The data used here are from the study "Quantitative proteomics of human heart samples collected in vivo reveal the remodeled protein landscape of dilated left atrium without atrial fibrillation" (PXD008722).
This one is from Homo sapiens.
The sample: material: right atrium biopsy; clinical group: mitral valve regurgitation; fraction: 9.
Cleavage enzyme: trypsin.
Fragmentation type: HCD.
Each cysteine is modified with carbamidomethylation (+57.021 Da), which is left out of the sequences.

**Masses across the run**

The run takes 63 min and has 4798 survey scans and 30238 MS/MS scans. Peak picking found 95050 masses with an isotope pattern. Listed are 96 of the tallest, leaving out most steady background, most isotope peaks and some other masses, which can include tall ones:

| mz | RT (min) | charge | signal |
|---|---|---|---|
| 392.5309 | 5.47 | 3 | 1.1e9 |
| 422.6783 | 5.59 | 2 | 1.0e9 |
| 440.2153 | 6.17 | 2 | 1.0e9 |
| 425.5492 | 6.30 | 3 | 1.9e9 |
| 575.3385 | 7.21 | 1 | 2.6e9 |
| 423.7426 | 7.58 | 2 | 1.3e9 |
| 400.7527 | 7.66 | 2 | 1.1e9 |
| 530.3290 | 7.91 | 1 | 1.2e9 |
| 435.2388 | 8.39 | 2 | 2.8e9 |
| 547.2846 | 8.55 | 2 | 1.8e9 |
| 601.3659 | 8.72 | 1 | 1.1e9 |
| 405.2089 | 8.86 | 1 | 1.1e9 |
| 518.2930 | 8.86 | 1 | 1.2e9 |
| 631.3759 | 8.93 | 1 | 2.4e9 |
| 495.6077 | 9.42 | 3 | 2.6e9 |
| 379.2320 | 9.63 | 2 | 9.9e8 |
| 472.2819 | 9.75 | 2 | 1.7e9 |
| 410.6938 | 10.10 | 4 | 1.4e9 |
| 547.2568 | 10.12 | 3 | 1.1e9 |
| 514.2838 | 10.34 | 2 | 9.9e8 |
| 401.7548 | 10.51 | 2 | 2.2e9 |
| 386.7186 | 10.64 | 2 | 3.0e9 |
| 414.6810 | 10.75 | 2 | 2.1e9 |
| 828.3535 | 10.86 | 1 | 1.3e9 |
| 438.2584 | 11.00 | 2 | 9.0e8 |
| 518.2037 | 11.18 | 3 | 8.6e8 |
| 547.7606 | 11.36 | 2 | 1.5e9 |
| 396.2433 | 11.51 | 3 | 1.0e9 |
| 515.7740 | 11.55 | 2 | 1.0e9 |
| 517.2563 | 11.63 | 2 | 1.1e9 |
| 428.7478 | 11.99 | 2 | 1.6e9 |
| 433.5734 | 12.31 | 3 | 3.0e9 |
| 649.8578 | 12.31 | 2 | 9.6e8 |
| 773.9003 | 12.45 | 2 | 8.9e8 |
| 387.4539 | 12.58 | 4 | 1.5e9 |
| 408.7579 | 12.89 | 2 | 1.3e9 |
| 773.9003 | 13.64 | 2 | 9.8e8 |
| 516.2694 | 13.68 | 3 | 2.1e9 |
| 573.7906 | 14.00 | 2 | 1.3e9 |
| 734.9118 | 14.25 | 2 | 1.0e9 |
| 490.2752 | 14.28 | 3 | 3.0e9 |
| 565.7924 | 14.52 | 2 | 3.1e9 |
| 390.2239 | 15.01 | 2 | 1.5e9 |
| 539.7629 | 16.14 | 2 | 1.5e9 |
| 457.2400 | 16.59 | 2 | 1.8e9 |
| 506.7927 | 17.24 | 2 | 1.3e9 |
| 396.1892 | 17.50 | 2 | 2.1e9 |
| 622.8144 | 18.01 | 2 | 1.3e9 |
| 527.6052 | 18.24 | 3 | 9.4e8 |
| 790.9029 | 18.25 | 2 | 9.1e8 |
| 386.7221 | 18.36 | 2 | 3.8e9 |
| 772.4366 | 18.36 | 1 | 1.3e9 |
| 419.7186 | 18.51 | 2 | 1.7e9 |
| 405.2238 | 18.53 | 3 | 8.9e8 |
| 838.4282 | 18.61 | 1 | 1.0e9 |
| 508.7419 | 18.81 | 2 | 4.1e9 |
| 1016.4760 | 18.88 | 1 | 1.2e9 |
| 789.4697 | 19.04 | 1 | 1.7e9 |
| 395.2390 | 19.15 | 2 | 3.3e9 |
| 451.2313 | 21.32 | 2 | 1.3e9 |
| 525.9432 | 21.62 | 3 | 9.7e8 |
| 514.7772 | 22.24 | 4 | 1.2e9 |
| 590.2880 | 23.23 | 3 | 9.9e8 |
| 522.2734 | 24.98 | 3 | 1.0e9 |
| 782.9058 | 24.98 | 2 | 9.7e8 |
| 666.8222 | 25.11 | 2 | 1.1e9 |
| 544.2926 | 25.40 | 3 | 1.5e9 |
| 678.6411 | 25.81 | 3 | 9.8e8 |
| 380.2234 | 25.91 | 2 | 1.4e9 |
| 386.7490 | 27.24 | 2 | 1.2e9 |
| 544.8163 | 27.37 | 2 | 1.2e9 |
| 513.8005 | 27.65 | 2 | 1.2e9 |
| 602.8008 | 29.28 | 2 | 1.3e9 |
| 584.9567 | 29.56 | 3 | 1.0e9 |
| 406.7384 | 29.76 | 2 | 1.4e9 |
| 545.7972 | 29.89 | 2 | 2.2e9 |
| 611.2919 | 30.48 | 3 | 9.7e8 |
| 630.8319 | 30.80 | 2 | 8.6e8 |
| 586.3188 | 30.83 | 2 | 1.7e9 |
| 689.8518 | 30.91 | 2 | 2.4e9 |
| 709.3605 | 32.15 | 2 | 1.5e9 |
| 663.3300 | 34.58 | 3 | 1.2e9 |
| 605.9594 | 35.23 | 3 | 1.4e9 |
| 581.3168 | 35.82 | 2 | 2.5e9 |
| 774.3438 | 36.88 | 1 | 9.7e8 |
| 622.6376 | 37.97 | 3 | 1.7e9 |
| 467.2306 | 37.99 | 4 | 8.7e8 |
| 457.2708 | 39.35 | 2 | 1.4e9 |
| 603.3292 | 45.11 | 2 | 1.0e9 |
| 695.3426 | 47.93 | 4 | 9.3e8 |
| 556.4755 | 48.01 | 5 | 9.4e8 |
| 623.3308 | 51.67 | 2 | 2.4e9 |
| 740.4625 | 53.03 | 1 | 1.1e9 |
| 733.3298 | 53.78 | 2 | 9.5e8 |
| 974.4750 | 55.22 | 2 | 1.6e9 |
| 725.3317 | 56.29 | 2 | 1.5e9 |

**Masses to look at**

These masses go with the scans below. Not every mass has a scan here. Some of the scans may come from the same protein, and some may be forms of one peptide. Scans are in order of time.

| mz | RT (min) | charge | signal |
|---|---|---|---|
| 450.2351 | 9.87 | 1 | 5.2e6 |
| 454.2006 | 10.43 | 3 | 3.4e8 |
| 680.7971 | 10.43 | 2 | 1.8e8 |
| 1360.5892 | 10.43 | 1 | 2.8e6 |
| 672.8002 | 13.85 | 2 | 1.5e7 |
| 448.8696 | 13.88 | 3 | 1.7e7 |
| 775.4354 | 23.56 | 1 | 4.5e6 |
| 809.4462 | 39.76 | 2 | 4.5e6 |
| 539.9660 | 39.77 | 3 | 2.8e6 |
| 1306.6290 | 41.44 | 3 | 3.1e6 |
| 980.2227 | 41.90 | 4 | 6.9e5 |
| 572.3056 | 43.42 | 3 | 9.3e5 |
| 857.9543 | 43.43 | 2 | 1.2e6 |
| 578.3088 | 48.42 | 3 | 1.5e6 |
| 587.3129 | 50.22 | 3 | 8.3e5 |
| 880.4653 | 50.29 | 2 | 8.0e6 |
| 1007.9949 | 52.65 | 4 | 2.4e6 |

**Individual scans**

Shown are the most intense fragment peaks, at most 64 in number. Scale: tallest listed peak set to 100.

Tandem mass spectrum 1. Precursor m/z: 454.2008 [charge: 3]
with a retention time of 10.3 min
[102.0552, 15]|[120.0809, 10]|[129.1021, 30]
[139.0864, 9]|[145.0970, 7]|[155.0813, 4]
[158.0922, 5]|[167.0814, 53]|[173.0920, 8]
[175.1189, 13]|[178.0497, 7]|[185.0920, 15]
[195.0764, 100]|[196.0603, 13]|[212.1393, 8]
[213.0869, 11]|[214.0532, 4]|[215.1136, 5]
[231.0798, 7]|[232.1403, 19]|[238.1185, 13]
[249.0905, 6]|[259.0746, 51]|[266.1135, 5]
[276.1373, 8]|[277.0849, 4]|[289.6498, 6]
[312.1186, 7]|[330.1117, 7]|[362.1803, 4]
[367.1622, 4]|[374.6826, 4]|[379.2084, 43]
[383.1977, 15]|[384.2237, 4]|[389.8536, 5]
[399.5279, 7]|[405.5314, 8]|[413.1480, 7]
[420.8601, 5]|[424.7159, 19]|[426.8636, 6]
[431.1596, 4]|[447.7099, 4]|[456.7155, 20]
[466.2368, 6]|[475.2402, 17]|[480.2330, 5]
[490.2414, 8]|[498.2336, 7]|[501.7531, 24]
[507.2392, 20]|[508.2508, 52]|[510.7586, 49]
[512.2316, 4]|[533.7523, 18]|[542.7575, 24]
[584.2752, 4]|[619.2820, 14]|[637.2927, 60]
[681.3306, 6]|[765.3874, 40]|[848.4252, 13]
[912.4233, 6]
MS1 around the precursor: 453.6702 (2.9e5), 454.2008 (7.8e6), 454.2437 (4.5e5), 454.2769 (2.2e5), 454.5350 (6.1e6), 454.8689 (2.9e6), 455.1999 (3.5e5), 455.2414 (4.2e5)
Top candidate: EM(ox)ATM(ox)KEEFGR, probability 0.99
Interpreted peaks: 102.0552 [a1], 120.0809 [F immonium], 145.0970 [AT-28 internal], 155.0813 [AT-18 internal], 158.0922 [y1-17], 173.0920 [AT internal], 175.1189 [y1], 213.0869 [b2-64], 215.1136 [y2-17], 232.1403 [y2], 249.0905 [a2], 259.0746 [b2-18], 276.1373 [M(ox)K internal], 277.0849 [b2], 330.1117 [b3-18], 362.1803 [y3-17], 374.6826 [y6-17^2+], 379.2084 [y3], 383.1977 [y6^2+], 424.7159 [y7-64^2+], 431.1596 [b4-18], 447.7099 [y7-18^2+], 456.7155 [y7^2+], 475.2402 [y8-64^2+], 490.2414 [y4-18], 498.2336 [y8-18^2+], 507.2392 [y8^2+], 508.2508 [y4], 510.7586 [y9-64^2+], 533.7523 [y9-18^2+], 542.7575 [y9^2+], 619.2820 [y5-18], 637.2927 [y5], 765.3874 [y6], 848.4252 [y7-64], 912.4233 [y7]

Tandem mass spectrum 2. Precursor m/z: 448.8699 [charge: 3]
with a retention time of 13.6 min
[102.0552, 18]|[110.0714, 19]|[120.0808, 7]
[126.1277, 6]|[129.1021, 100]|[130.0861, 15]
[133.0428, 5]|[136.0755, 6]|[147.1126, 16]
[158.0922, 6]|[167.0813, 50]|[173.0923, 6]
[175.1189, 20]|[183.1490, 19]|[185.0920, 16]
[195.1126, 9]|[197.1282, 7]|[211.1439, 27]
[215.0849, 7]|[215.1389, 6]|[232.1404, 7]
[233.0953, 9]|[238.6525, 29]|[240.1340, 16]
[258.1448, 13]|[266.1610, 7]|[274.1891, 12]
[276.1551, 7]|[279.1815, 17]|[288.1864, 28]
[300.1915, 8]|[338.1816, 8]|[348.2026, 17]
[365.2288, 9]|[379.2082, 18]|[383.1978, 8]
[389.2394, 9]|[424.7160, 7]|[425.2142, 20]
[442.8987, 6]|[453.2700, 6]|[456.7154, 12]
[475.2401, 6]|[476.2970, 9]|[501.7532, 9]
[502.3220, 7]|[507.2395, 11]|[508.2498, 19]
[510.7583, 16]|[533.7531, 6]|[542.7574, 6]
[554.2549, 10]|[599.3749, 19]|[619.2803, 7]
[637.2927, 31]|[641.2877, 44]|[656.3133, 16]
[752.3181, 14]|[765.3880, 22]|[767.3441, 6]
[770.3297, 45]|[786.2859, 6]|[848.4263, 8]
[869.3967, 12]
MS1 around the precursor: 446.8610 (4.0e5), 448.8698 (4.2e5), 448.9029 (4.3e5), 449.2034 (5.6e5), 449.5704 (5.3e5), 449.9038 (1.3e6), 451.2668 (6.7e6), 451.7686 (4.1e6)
Against scan 1, this peptide measures about 15.99 Da lighter. The peaks in common include that scan's y3, y4, y5, y6, y6^2+, y7^2+, y8^2+ and y9^2+.
Top candidate: EMATM(ox)KEEFGR, probability 0.99
Interpreted peaks: 102.0552 [a1], 120.0808 [F immonium], 158.0922 [y1-17], 175.1189 [y1], 232.1404 [y2], 233.0953 [a2], 379.2082 [y3], 383.1978 [y6^2+], 424.7160 [y7-64^2+], 456.7154 [y7^2+], 475.2401 [y8-64^2+], 507.2395 [y8^2+], 508.2498 [y4], 510.7583 [y9-64^2+], 533.7531 [y9-18^2+], 542.7574 [y9^2+], 619.2803 [y5-18], 637.2927 [y5], 765.3880 [y6], 848.4263 [y7-64]

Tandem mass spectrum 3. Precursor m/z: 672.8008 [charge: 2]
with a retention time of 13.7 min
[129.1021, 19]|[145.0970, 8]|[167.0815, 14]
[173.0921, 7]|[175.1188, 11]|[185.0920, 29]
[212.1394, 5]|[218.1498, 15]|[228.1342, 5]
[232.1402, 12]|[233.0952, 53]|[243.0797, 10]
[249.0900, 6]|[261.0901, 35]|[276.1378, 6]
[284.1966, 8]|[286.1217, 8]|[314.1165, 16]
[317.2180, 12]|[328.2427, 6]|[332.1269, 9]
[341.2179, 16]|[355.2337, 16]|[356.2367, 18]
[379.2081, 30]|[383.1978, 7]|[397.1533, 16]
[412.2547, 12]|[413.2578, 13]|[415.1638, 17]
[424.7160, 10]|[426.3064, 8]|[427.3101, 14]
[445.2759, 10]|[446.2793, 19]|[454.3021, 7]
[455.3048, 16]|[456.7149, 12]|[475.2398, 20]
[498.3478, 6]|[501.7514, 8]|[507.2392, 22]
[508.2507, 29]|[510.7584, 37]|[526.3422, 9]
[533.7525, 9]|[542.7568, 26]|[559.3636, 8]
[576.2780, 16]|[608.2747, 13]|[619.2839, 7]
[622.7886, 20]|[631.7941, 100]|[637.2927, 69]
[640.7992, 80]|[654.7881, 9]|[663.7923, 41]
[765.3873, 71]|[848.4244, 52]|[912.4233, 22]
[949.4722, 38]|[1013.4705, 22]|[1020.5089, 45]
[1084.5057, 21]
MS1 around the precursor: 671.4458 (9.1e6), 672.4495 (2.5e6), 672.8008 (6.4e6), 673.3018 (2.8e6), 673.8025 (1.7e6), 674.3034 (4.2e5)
Same neutral mass as scan 2, in a different charge state and at about the same time. Shared peaks include that scan's y3, y4, y5, y6, y6^2+, y7^2+, y8^2+ and y9^2+.
Top candidate: EMATM(ox)KEEFGR, probability 0.99
Interpreted peaks: 145.0970 [AT-28 internal], 173.0921 [AT internal], 175.1188 [y1], 232.1402 [y2], 233.0952 [a2], 243.0797 [b2-18], 249.0900 [TM(ox) internal], 261.0901 [b2], 276.1378 [M(ox)K internal], 314.1165 [b3-18], 332.1269 [b3], 379.2081 [y3], 383.1978 [y6^2+], 415.1638 [b4-18], 424.7160 [y7-64^2+], 456.7149 [y7^2+], 475.2398 [y8-64^2+], 507.2392 [y8^2+], 508.2507 [y4], 510.7584 [y9-64^2+], 533.7525 [y9-18^2+], 542.7568 [y9^2+], 576.2780 [y10-64^2+], 608.2747 [y10^2+], 619.2839 [y5-18], 637.2927 [y5], 640.7992 [prec-64^2+], 663.7923 [prec-18^2+], 765.3873 [y6], 848.4244 [y7-64], 912.4233 [y7], 949.4722 [y8-64], 1013.4705 [y8], 1020.5089 [y9-64], 1084.5057 [y9]

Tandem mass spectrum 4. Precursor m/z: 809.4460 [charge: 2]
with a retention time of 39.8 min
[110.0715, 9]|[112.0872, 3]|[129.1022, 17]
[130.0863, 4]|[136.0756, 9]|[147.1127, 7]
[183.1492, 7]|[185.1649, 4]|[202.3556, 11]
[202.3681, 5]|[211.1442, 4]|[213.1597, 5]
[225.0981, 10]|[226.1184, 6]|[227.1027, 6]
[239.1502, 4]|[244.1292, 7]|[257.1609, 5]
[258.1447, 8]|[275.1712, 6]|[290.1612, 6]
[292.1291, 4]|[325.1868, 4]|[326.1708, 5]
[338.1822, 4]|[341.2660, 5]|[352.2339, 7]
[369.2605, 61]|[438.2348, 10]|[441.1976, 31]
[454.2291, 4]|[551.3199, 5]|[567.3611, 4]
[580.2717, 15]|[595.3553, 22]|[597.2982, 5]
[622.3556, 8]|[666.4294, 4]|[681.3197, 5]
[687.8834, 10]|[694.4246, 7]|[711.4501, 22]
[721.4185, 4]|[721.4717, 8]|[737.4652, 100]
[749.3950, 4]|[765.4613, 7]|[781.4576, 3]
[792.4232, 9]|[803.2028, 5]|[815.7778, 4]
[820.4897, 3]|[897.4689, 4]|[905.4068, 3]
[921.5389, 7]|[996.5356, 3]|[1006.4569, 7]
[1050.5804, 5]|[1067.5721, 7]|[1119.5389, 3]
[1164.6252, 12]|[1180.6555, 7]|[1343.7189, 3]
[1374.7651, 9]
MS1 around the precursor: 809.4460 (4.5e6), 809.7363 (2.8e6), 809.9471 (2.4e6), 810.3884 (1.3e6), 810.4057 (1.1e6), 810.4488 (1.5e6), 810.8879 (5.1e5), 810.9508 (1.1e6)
Top candidate: KDPLNETVVALYQK, probability 0.99
Interpreted peaks: 129.1022 [y1-18], 130.0863 [y1-17], 136.0756 [Y immonium], 147.1127 [y1], 226.1184 [b2-18], 227.1027 [b2-17], 244.1292 [b2], 257.1609 [y2-18], 258.1447 [y2-17], 275.1712 [y2], 325.1868 [PLN internal], 326.1708 [DPL internal], 438.2348 [y3], 454.2291 [PLNE internal], 551.3199 [y4], 622.3556 [y5], 687.8834 [y12^2+], 721.4185 [y6], 820.4897 [y7], 897.4689 [b8], 921.5389 [y8], 996.5356 [b9], 1050.5804 [y9], 1067.5721 [b10], 1164.6252 [y10], 1180.6555 [b11], 1343.7189 [b12], 1374.7651 [y12]

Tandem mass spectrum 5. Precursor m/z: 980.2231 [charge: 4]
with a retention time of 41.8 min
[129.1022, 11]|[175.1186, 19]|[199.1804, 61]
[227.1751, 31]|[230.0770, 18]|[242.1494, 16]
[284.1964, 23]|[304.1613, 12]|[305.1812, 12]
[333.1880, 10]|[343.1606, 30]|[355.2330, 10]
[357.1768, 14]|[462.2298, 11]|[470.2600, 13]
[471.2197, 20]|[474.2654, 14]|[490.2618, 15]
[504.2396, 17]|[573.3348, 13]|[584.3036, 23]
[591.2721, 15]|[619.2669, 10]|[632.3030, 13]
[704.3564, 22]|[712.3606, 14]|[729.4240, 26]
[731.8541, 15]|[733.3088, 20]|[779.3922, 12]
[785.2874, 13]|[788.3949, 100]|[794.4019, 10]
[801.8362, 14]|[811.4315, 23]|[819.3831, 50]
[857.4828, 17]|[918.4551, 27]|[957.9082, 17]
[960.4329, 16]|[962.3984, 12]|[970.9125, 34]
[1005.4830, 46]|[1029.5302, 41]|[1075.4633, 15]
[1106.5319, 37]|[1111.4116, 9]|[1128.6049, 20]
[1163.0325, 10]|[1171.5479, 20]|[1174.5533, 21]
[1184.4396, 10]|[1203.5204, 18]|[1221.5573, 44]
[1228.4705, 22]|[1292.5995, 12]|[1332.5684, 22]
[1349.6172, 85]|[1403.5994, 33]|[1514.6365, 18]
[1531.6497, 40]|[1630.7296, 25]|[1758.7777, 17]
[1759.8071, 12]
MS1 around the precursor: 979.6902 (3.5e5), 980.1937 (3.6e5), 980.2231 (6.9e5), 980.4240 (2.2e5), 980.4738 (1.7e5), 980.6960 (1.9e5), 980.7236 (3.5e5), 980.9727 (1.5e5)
Top candidate: ELEEKM(ox)VSLLQEKN(deam)DLQLQVQAEQDNLNDAEER picked at isotope +2, probability 0.45 / ELEEKM(ox)VSLLQ(deam)EKNDLQLQVQAEQDNLNDAEER picked at isotope +2, probability 0.20 / ELEEKM(ox)VSLLQEKNDLQ(deam)LQVQAEQDNLNDAEER picked at isotope +2, probability 0.10 / ELEEKM(ox)VSLLQEKNDLQLQVQAEQDNLNDAEER picked at isotope +3, probability 0.05
The 1 Da shift has two readings: isotope or deamidation.
Interpreted peaks (best match): 175.1186 [y1], 304.1613 [y2], 343.1606 [DNL internal], 355.2330 [LLQ internal], 357.1768 [DLQ internal], 470.2600 [DLQL internal], 471.2197 [QDNL internal], 504.2396 [y4], 619.2669 [y5], 733.3088 [y6], 960.4329 [y8], 1075.4633 [y9], 1163.0325 [y20-18^2+], 1203.5204 [y10], 1332.5684 [y11], 1403.5994 [y12], 1514.6365 [y13-17], 1531.6497 [y13], 1630.7296 [y14], 1758.7777 [y15]

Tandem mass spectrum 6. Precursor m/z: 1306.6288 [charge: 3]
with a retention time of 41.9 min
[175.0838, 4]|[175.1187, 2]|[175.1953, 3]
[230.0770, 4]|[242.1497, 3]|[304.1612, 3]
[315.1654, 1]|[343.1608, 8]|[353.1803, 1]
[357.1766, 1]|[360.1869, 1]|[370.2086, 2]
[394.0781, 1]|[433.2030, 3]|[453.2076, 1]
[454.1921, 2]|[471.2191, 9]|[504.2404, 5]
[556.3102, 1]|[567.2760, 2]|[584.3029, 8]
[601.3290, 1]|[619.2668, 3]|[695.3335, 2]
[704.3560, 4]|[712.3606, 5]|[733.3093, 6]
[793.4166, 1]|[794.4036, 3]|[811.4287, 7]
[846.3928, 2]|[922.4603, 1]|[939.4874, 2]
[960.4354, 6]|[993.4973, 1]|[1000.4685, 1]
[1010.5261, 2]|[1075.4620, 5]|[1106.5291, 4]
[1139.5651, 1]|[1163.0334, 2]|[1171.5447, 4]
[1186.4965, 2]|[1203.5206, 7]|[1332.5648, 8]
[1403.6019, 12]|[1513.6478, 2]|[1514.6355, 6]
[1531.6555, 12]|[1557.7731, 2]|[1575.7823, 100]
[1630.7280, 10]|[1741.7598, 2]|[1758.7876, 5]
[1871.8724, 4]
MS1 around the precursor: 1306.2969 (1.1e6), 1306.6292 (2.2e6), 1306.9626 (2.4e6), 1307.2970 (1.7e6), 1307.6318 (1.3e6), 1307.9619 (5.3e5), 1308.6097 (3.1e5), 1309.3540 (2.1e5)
Top candidate: ELEEKM(ox)VSLLQEKN(deam)DLQLQVQAEQDNLNDAEER picked at isotope +2, probability 0.45 / ELEEKM(ox)VSLLQ(deam)EKNDLQLQVQAEQDNLNDAEER picked at isotope +2, probability 0.30 / ELEEKM(ox)VSLLQEKNDLQLQVQAEQDNLNDAEER picked at isotope +3, probability 0.10
The 1 Da shift has two readings: isotope or deamidation.
Interpreted peaks (best match): 175.1187 [y1], 304.1612 [y2], 343.1608 [DNL internal], 357.1766 [DLQ internal], 370.2086 [QLQ internal], 433.2030 [y3], 471.2191 [QDNL internal], 504.2404 [y4], 619.2668 [y5], 733.3093 [y6], 846.3928 [y7], 960.4354 [y8], 1000.4685 [y17^2+], 1075.4620 [y9], 1163.0334 [y20-18^2+], 1186.4965 [y10-17], 1203.5206 [y10], 1332.5648 [y11], 1403.6019 [y12], 1513.6478 [y13-18], 1514.6355 [y13-17], 1531.6555 [y13], 1630.7280 [y14], 1741.7598 [y15-17], 1758.7876 [y15], 1871.8724 [y16]

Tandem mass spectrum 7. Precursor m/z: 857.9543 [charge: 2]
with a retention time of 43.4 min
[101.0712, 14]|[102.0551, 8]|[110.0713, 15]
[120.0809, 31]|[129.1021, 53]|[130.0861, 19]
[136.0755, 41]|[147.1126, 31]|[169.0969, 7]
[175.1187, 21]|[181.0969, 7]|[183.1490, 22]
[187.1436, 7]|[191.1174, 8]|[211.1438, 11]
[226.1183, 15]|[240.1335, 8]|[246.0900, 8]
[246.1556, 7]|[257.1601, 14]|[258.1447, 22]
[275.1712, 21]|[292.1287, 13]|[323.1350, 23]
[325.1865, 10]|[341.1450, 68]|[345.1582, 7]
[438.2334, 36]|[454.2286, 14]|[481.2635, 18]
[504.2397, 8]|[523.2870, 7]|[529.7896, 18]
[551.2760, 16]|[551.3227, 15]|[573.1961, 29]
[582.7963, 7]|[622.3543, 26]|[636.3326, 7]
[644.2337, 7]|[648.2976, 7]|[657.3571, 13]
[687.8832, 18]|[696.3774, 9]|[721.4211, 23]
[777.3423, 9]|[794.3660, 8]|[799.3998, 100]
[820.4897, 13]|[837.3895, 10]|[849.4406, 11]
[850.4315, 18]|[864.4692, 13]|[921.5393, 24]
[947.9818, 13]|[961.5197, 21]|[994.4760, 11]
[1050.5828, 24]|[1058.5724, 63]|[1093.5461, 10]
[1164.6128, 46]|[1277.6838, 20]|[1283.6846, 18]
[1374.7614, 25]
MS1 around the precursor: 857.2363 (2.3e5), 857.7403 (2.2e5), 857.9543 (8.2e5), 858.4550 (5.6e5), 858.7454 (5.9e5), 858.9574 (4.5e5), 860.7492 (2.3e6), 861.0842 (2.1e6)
Against scan 4, this peptide measures about 97.02 Da heavier. The peaks in common include scan 4's y4, y5, y6, y7, y8, y9, y12 and y12^2+. Moved by the same mass: scan 4's b2 to 341.1450 (b3 here), b8 to 994.4760 (b9 here), b9 to 1093.5461 (b10 here), b11 to 1277.6838 (b12 here).
Top candidate: N(-nh3)KDPLNETVVALYQK, probability 0.75
Interpreted peaks: 101.0712 [Q immonium], 102.0551 [E immonium], 129.1021 [y1-18], 130.0861 [y1-17], 136.0755 [Y immonium], 147.1126 [y1], 183.1490 [PL-28 internal], 211.1438 [PL internal], 226.1183 [b2], 257.1601 [y2-18], 258.1447 [y2-17], 275.1712 [y2], 292.1287 [YQ internal], 323.1350 [b3-18], 325.1865 [PLN internal], 341.1450 [b3], 438.2334 [y3], 454.2286 [PLNE internal], 523.2870 [a5], 551.2760 [b5], 551.3227 [y4], 582.7963 [b11^2+], 622.3543 [y5], 648.2976 [b6-17], 687.8832 [y12^2+], 721.4211 [y6], 777.3423 [b7-17], 794.3660 [b7], 820.4897 [y7], 849.4406 [prec-17^2+], 921.5393 [y8], 994.4760 [b9], 1050.5828 [y9], 1093.5461 [b10], 1277.6838 [b12], 1374.7614 [y12]

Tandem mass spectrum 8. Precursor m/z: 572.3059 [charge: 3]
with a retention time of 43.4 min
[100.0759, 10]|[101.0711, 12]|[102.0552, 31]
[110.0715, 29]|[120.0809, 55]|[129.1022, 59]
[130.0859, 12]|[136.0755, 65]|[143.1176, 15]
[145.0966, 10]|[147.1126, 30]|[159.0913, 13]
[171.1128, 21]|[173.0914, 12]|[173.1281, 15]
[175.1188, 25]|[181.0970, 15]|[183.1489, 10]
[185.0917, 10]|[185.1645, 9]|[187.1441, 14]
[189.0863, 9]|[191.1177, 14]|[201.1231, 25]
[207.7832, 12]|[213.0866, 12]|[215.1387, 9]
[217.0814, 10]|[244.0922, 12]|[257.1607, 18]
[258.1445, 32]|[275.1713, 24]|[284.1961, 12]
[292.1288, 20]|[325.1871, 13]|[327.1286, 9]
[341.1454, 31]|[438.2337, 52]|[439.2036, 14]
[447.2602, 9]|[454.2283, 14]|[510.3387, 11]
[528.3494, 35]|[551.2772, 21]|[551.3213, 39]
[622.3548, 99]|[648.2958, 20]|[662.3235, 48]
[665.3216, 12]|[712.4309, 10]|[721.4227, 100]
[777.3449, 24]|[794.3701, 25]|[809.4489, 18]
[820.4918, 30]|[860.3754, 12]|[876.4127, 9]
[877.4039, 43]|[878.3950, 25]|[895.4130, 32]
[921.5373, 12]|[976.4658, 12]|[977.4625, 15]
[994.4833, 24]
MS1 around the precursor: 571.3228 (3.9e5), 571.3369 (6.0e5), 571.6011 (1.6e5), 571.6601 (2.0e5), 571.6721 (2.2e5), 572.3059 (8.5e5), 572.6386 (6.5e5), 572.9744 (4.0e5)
Relative to scan 4, this peptide measures about 97.02 Da heavier. Shared peaks include scan 4's y1, y2, y3, y4, y5, y6, y7 and y8. Moved by the same mass: that scan's b2 to 341.1454 (b3 here), b8 to 994.4833 (b9 here).
Top candidate: N(-nh3)KDPLNETVVALYQK, probability 0.85
Interpreted peaks: 101.0711 [Q immonium], 102.0552 [E immonium], 129.1022 [y1-18], 130.0859 [y1-17], 136.0755 [Y immonium], 143.1176 [VA-28 internal], 147.1126 [y1], 171.1128 [VA internal], 173.1281 [TV-28 internal], 185.0917 [DP-28 internal], 201.1231 [TV internal], 213.0866 [DP internal], 244.0922 [NE internal], 257.1607 [y2-18], 258.1445 [y2-17], 275.1713 [y2], 284.1961 [VAL internal], 292.1288 [YQ internal], 325.1871 [PLN internal], 341.1454 [b3], 438.2337 [y3], 439.2036 [b8-18^2+], 447.2602 [VALY internal], 454.2283 [PLNE internal], 551.2772 [b5], 551.3213 [y4], 622.3548 [y5], 648.2958 [b6-17], 665.3216 [b6], 721.4227 [y6], 777.3449 [b7-17], 794.3701 [b7], 809.4489 [y14^2+], 820.4918 [y7], 877.4039 [b8-18], 878.3950 [b8-17], 895.4130 [b8], 921.5373 [y8], 976.4658 [b9-18], 977.4625 [b9-17], 994.4833 [b9]

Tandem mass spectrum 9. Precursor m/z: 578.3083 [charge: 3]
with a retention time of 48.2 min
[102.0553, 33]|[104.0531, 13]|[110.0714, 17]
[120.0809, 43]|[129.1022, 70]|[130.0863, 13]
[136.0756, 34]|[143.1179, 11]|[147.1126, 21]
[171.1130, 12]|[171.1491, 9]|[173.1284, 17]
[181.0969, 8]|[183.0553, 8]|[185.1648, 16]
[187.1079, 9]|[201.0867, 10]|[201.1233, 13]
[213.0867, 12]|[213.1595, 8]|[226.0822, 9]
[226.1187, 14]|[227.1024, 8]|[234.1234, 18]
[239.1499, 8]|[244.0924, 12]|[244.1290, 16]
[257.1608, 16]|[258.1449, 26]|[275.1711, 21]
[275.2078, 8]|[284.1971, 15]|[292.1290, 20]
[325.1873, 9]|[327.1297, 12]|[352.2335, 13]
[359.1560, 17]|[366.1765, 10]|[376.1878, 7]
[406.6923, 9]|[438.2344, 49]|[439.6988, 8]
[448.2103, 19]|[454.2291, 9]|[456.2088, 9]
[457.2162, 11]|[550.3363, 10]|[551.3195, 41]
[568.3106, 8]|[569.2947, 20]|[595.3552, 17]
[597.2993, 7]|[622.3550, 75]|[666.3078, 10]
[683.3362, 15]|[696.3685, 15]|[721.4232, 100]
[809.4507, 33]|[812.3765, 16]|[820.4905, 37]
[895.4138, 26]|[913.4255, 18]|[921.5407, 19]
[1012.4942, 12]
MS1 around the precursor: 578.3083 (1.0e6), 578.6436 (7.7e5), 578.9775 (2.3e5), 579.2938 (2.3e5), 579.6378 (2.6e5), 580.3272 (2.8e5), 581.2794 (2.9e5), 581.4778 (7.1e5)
Against scan 8, the neutral mass is about 18.01 Da heavier. Shared peaks include scan 8's y2, y3, y4, y5, y6, y7, y8 and y14^2+. Shifted by that mass: scan 8's b3 to 359.1560, b5 to 569.2947, b6 to 683.3362, b7 to 812.3765, b8 to 913.4255.
Top candidate: N(deam)KDPLNETVVALYQK, probability 0.99
Interpreted peaks: 102.0553 [E immonium], 129.1022 [y1-18], 130.0863 [y1-17], 136.0756 [Y immonium], 143.1179 [VA-28 internal], 147.1126 [y1], 171.1130 [VA internal], 173.1284 [TV-28 internal], 201.1233 [TV internal], 213.0867 [DP internal], 226.0822 [NE-18 internal], 226.1187 [b2-18], 227.1024 [b2-17], 244.0924 [NE internal], 244.1290 [b2], 257.1608 [y2-18], 258.1449 [y2-17], 275.1711 [y2], 284.1971 [VAL internal], 292.1290 [YQ internal], 325.1873 [PLN internal], 359.1560 [b3], 406.6923 [b7^2+], 438.2344 [y3], 448.2103 [b8-18^2+], 454.2291 [PLNE internal], 456.2088 [b4], 457.2162 [b8^2+], 551.3195 [y4], 569.2947 [b5], 622.3550 [y5], 666.3078 [b6-17], 683.3362 [b6], 721.4232 [y6], 809.4507 [y14^2+], 812.3765 [b7], 820.4905 [y7], 895.4138 [b8-18], 913.4255 [b8], 921.5407 [y8], 1012.4942 [b9]

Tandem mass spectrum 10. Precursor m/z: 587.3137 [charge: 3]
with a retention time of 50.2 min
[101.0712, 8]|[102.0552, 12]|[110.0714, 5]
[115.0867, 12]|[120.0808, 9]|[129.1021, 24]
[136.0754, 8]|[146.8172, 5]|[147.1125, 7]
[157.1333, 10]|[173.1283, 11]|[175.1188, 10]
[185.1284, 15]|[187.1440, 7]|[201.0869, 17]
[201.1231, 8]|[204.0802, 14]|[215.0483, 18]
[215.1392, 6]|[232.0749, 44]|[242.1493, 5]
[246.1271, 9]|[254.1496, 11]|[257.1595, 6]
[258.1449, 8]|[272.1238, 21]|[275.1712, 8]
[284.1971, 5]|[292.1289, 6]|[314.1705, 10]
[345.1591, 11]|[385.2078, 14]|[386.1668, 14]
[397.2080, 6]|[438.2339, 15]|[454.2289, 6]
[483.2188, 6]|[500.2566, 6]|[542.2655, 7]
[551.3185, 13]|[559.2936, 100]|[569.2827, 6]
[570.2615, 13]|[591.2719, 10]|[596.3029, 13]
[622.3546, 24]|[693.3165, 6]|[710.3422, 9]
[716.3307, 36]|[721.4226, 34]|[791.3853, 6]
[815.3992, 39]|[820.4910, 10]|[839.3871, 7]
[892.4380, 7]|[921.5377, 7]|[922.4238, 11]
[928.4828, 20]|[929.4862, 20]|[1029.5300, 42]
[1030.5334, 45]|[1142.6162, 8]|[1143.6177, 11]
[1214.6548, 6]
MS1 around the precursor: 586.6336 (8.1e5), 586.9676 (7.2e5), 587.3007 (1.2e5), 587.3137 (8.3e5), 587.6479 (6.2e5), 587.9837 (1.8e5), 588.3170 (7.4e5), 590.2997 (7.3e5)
Compared with scan 9, this peptide measures about 27.02 Da heavier. Recurring here: scan 9's y1, y2, y3, y4, y5, y6, y7 and y8. Shifted by that mass: scan 9's b3 to 386.1668, b4 to 483.2188, b5 to 596.3029, b6 to 710.3422, b7 to 839.3871.
Top candidate: (fo)-NKDPLNETVVALYQK, probability 0.85
Interpreted peaks: 101.0712 [Q immonium], 102.0552 [E immonium], 129.1021 [y1-18], 136.0754 [b2^2+], 147.1125 [y1], 257.1595 [y2-18], 258.1449 [y2-17], 275.1712 [y2], 284.1971 [VAL internal], 386.1668 [b3], 438.2339 [y3], 454.2289 [PLNE internal], 483.2188 [b4], 551.3185 [y4], 596.3029 [b5], 622.3546 [y5], 693.3165 [b6-17], 710.3422 [b6], 721.4226 [y6], 820.4910 [y7], 839.3871 [b7], 921.5377 [y8], 922.4238 [b8-18]

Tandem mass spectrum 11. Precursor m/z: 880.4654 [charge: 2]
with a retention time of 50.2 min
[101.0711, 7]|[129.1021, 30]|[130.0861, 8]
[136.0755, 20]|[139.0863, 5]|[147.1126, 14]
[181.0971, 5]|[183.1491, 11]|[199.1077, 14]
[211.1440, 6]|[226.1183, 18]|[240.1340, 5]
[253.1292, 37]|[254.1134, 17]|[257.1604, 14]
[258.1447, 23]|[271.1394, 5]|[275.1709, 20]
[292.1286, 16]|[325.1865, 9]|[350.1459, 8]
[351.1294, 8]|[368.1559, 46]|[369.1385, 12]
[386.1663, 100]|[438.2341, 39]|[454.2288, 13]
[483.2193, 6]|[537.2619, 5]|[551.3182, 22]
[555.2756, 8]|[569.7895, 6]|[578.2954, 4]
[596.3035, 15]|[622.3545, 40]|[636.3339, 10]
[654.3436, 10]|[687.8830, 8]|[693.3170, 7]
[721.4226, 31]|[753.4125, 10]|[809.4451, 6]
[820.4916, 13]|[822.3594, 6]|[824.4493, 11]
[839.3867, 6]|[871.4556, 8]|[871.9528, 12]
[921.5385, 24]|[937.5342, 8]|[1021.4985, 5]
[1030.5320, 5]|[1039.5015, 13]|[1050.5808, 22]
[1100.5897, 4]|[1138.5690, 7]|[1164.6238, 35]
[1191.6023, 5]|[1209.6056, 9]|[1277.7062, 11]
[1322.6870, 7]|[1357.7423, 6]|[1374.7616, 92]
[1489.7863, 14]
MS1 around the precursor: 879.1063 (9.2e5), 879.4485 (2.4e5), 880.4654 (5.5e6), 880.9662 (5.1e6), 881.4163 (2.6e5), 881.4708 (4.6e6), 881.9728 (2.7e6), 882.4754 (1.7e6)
The same neutral mass as scan 10, at another charge and at about the same time. Shared peaks include that scan's y1, y2, y3, y4, y5, y6, y7 and y8.
Top candidate: (fo)-NKDPLNETVVALYQK, probability 0.90
Interpreted peaks: 101.0711 [Q immonium], 129.1021 [y1-18], 130.0861 [y1-17], 136.0755 [Y immonium], 147.1126 [y1], 183.1491 [PL-28 internal], 211.1440 [PL internal], 253.1292 [b2-18], 254.1134 [b2-17], 257.1604 [y2-18], 258.1447 [y2-17], 271.1394 [b2], 275.1709 [y2], 292.1286 [YQ internal], 325.1865 [PLN internal], 368.1559 [b3-18], 369.1385 [b3-17], 386.1663 [b3], 438.2341 [y3], 454.2288 [PLNE internal], 483.2193 [b4], 551.3182 [y4], 555.2756 [PLNET internal], 569.7895 [b10^2+], 578.2954 [b5-18], 596.3035 [b5], 622.3545 [y5], 654.3436 [PLNETV internal], 687.8830 [y12^2+], 693.3170 [b6-17], 721.4226 [y6], 809.4451 [y14^2+], 820.4916 [y7], 822.3594 [b7-17], 839.3867 [b7], 871.4556 [prec-18^2+], 871.9528 [prec-17^2+], 921.5385 [y8], 1021.4985 [b9-18], 1039.5015 [b9], 1050.5808 [y9], 1138.5690 [b10], 1164.6238 [y10], 1191.6023 [b11-18], 1209.6056 [b11], 1277.7062 [y11], 1322.6870 [b12], 1357.7423 [y12-17], 1374.7616 [y12], 1489.7863 [y13]

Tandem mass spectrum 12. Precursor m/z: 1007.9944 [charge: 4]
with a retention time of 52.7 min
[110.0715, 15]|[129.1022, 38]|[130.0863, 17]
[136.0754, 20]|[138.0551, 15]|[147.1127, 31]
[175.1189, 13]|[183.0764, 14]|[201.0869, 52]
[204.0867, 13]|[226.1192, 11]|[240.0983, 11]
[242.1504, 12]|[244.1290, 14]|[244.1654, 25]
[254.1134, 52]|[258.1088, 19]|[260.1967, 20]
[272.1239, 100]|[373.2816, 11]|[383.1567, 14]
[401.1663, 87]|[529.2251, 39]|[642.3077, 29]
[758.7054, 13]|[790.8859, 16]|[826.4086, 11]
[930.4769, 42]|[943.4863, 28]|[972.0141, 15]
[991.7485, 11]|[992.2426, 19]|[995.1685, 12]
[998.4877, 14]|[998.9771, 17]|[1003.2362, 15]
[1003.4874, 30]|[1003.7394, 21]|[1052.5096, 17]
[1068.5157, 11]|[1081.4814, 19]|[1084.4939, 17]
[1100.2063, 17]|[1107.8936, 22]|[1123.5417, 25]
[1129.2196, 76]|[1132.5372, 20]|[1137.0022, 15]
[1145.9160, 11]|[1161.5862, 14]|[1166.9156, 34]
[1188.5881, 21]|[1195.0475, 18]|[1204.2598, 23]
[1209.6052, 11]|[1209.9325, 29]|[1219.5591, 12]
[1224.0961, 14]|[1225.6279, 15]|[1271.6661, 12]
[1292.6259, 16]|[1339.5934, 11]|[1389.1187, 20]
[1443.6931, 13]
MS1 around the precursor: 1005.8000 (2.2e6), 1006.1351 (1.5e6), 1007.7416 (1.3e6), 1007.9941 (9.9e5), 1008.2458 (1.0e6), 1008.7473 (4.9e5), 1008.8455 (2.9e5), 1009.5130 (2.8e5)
Top candidate: MVSLLQEKNDLQLQVQAEQDN(deam)LNDAEERCDQLIK, probability 0.20 / MVSLLQEKNDLQLQVQAEQDNLN(deam)DAEERCDQLIK, probability 0.15 / MVSLLQEKNDLQLQVQAEQDNLNDAEERCDQ(deam)LIK, probability 0.10 / MVSLLQEKNDLQLQVQAEQ(deam)DNLNDAEERCDQLIK, probability 0.10
Too few site-determining ions to place the modification firmly.
Interpreted peaks (best match): 129.1022 [y1-18], 130.0863 [y1-17], 147.1127 [y1], 260.1967 [y2], 373.2816 [y3], 1003.4874 [prec-18^4+], 1003.7394 [prec-17^4+], 1081.4814 [y18^2+], 1137.0022 [y19-17^2+], 1195.0475 [y20^2+], 1219.5591 [b31^3+], 1271.6661 [b11]

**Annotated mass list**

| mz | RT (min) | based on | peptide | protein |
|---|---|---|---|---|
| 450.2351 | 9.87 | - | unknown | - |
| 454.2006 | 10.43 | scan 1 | EM(ox)ATM(ox)KEEFGR | MYH6 |
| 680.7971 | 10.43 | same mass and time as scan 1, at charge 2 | EM(ox)ATM(ox)KEEFGR | MYH6 |
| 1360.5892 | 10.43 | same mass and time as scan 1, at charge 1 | EM(ox)ATM(ox)KEEFGR | MYH6 |
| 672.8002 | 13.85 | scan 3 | EMATM(ox)KEEFGR | MYH6 |
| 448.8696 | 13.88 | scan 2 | EMATM(ox)KEEFGR | MYH6 |
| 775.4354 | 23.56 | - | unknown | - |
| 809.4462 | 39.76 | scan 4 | KDPLNETVVALYQK | MYH6 |
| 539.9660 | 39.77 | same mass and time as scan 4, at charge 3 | KDPLNETVVALYQK | MYH6 |
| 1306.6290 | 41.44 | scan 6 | ELEEKM(ox)VSLLQEKN(deam)DLQLQVQAEQDNLNDAEER picked at isotope +2 (uncertain) | MYH6 |
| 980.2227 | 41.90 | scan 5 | ELEEKM(ox)VSLLQEKN(deam)DLQLQVQAEQDNLNDAEER picked at isotope +2 (uncertain) | MYH6 |
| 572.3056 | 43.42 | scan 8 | N(-nh3)KDPLNETVVALYQK | MYH6 |
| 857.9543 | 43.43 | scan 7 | N(-nh3)KDPLNETVVALYQK (uncertain) | MYH6, if the peptide is right |
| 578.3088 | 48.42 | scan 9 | N(deam)KDPLNETVVALYQK | MYH6 |
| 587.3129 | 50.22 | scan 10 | (fo)-NKDPLNETVVALYQK | MYH6 |
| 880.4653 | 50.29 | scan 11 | (fo)-NKDPLNETVVALYQK | MYH6 |
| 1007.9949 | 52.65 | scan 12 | MVSLLQEKNDLQLQVQAEQDN(deam)LNDAEERCDQLIK (only a guess) | MYH6, if the peptide is right |

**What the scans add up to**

- Scans 1, 2, 3, 4, 5, 6, 8, 9, 10 and 11: 4 peptides of Myosin-6 (MYH6, P13533). These scans cover residues 598-612, 850-860 and 874-906 of its 1939 residues. Scans 7 and 12 may belong here too.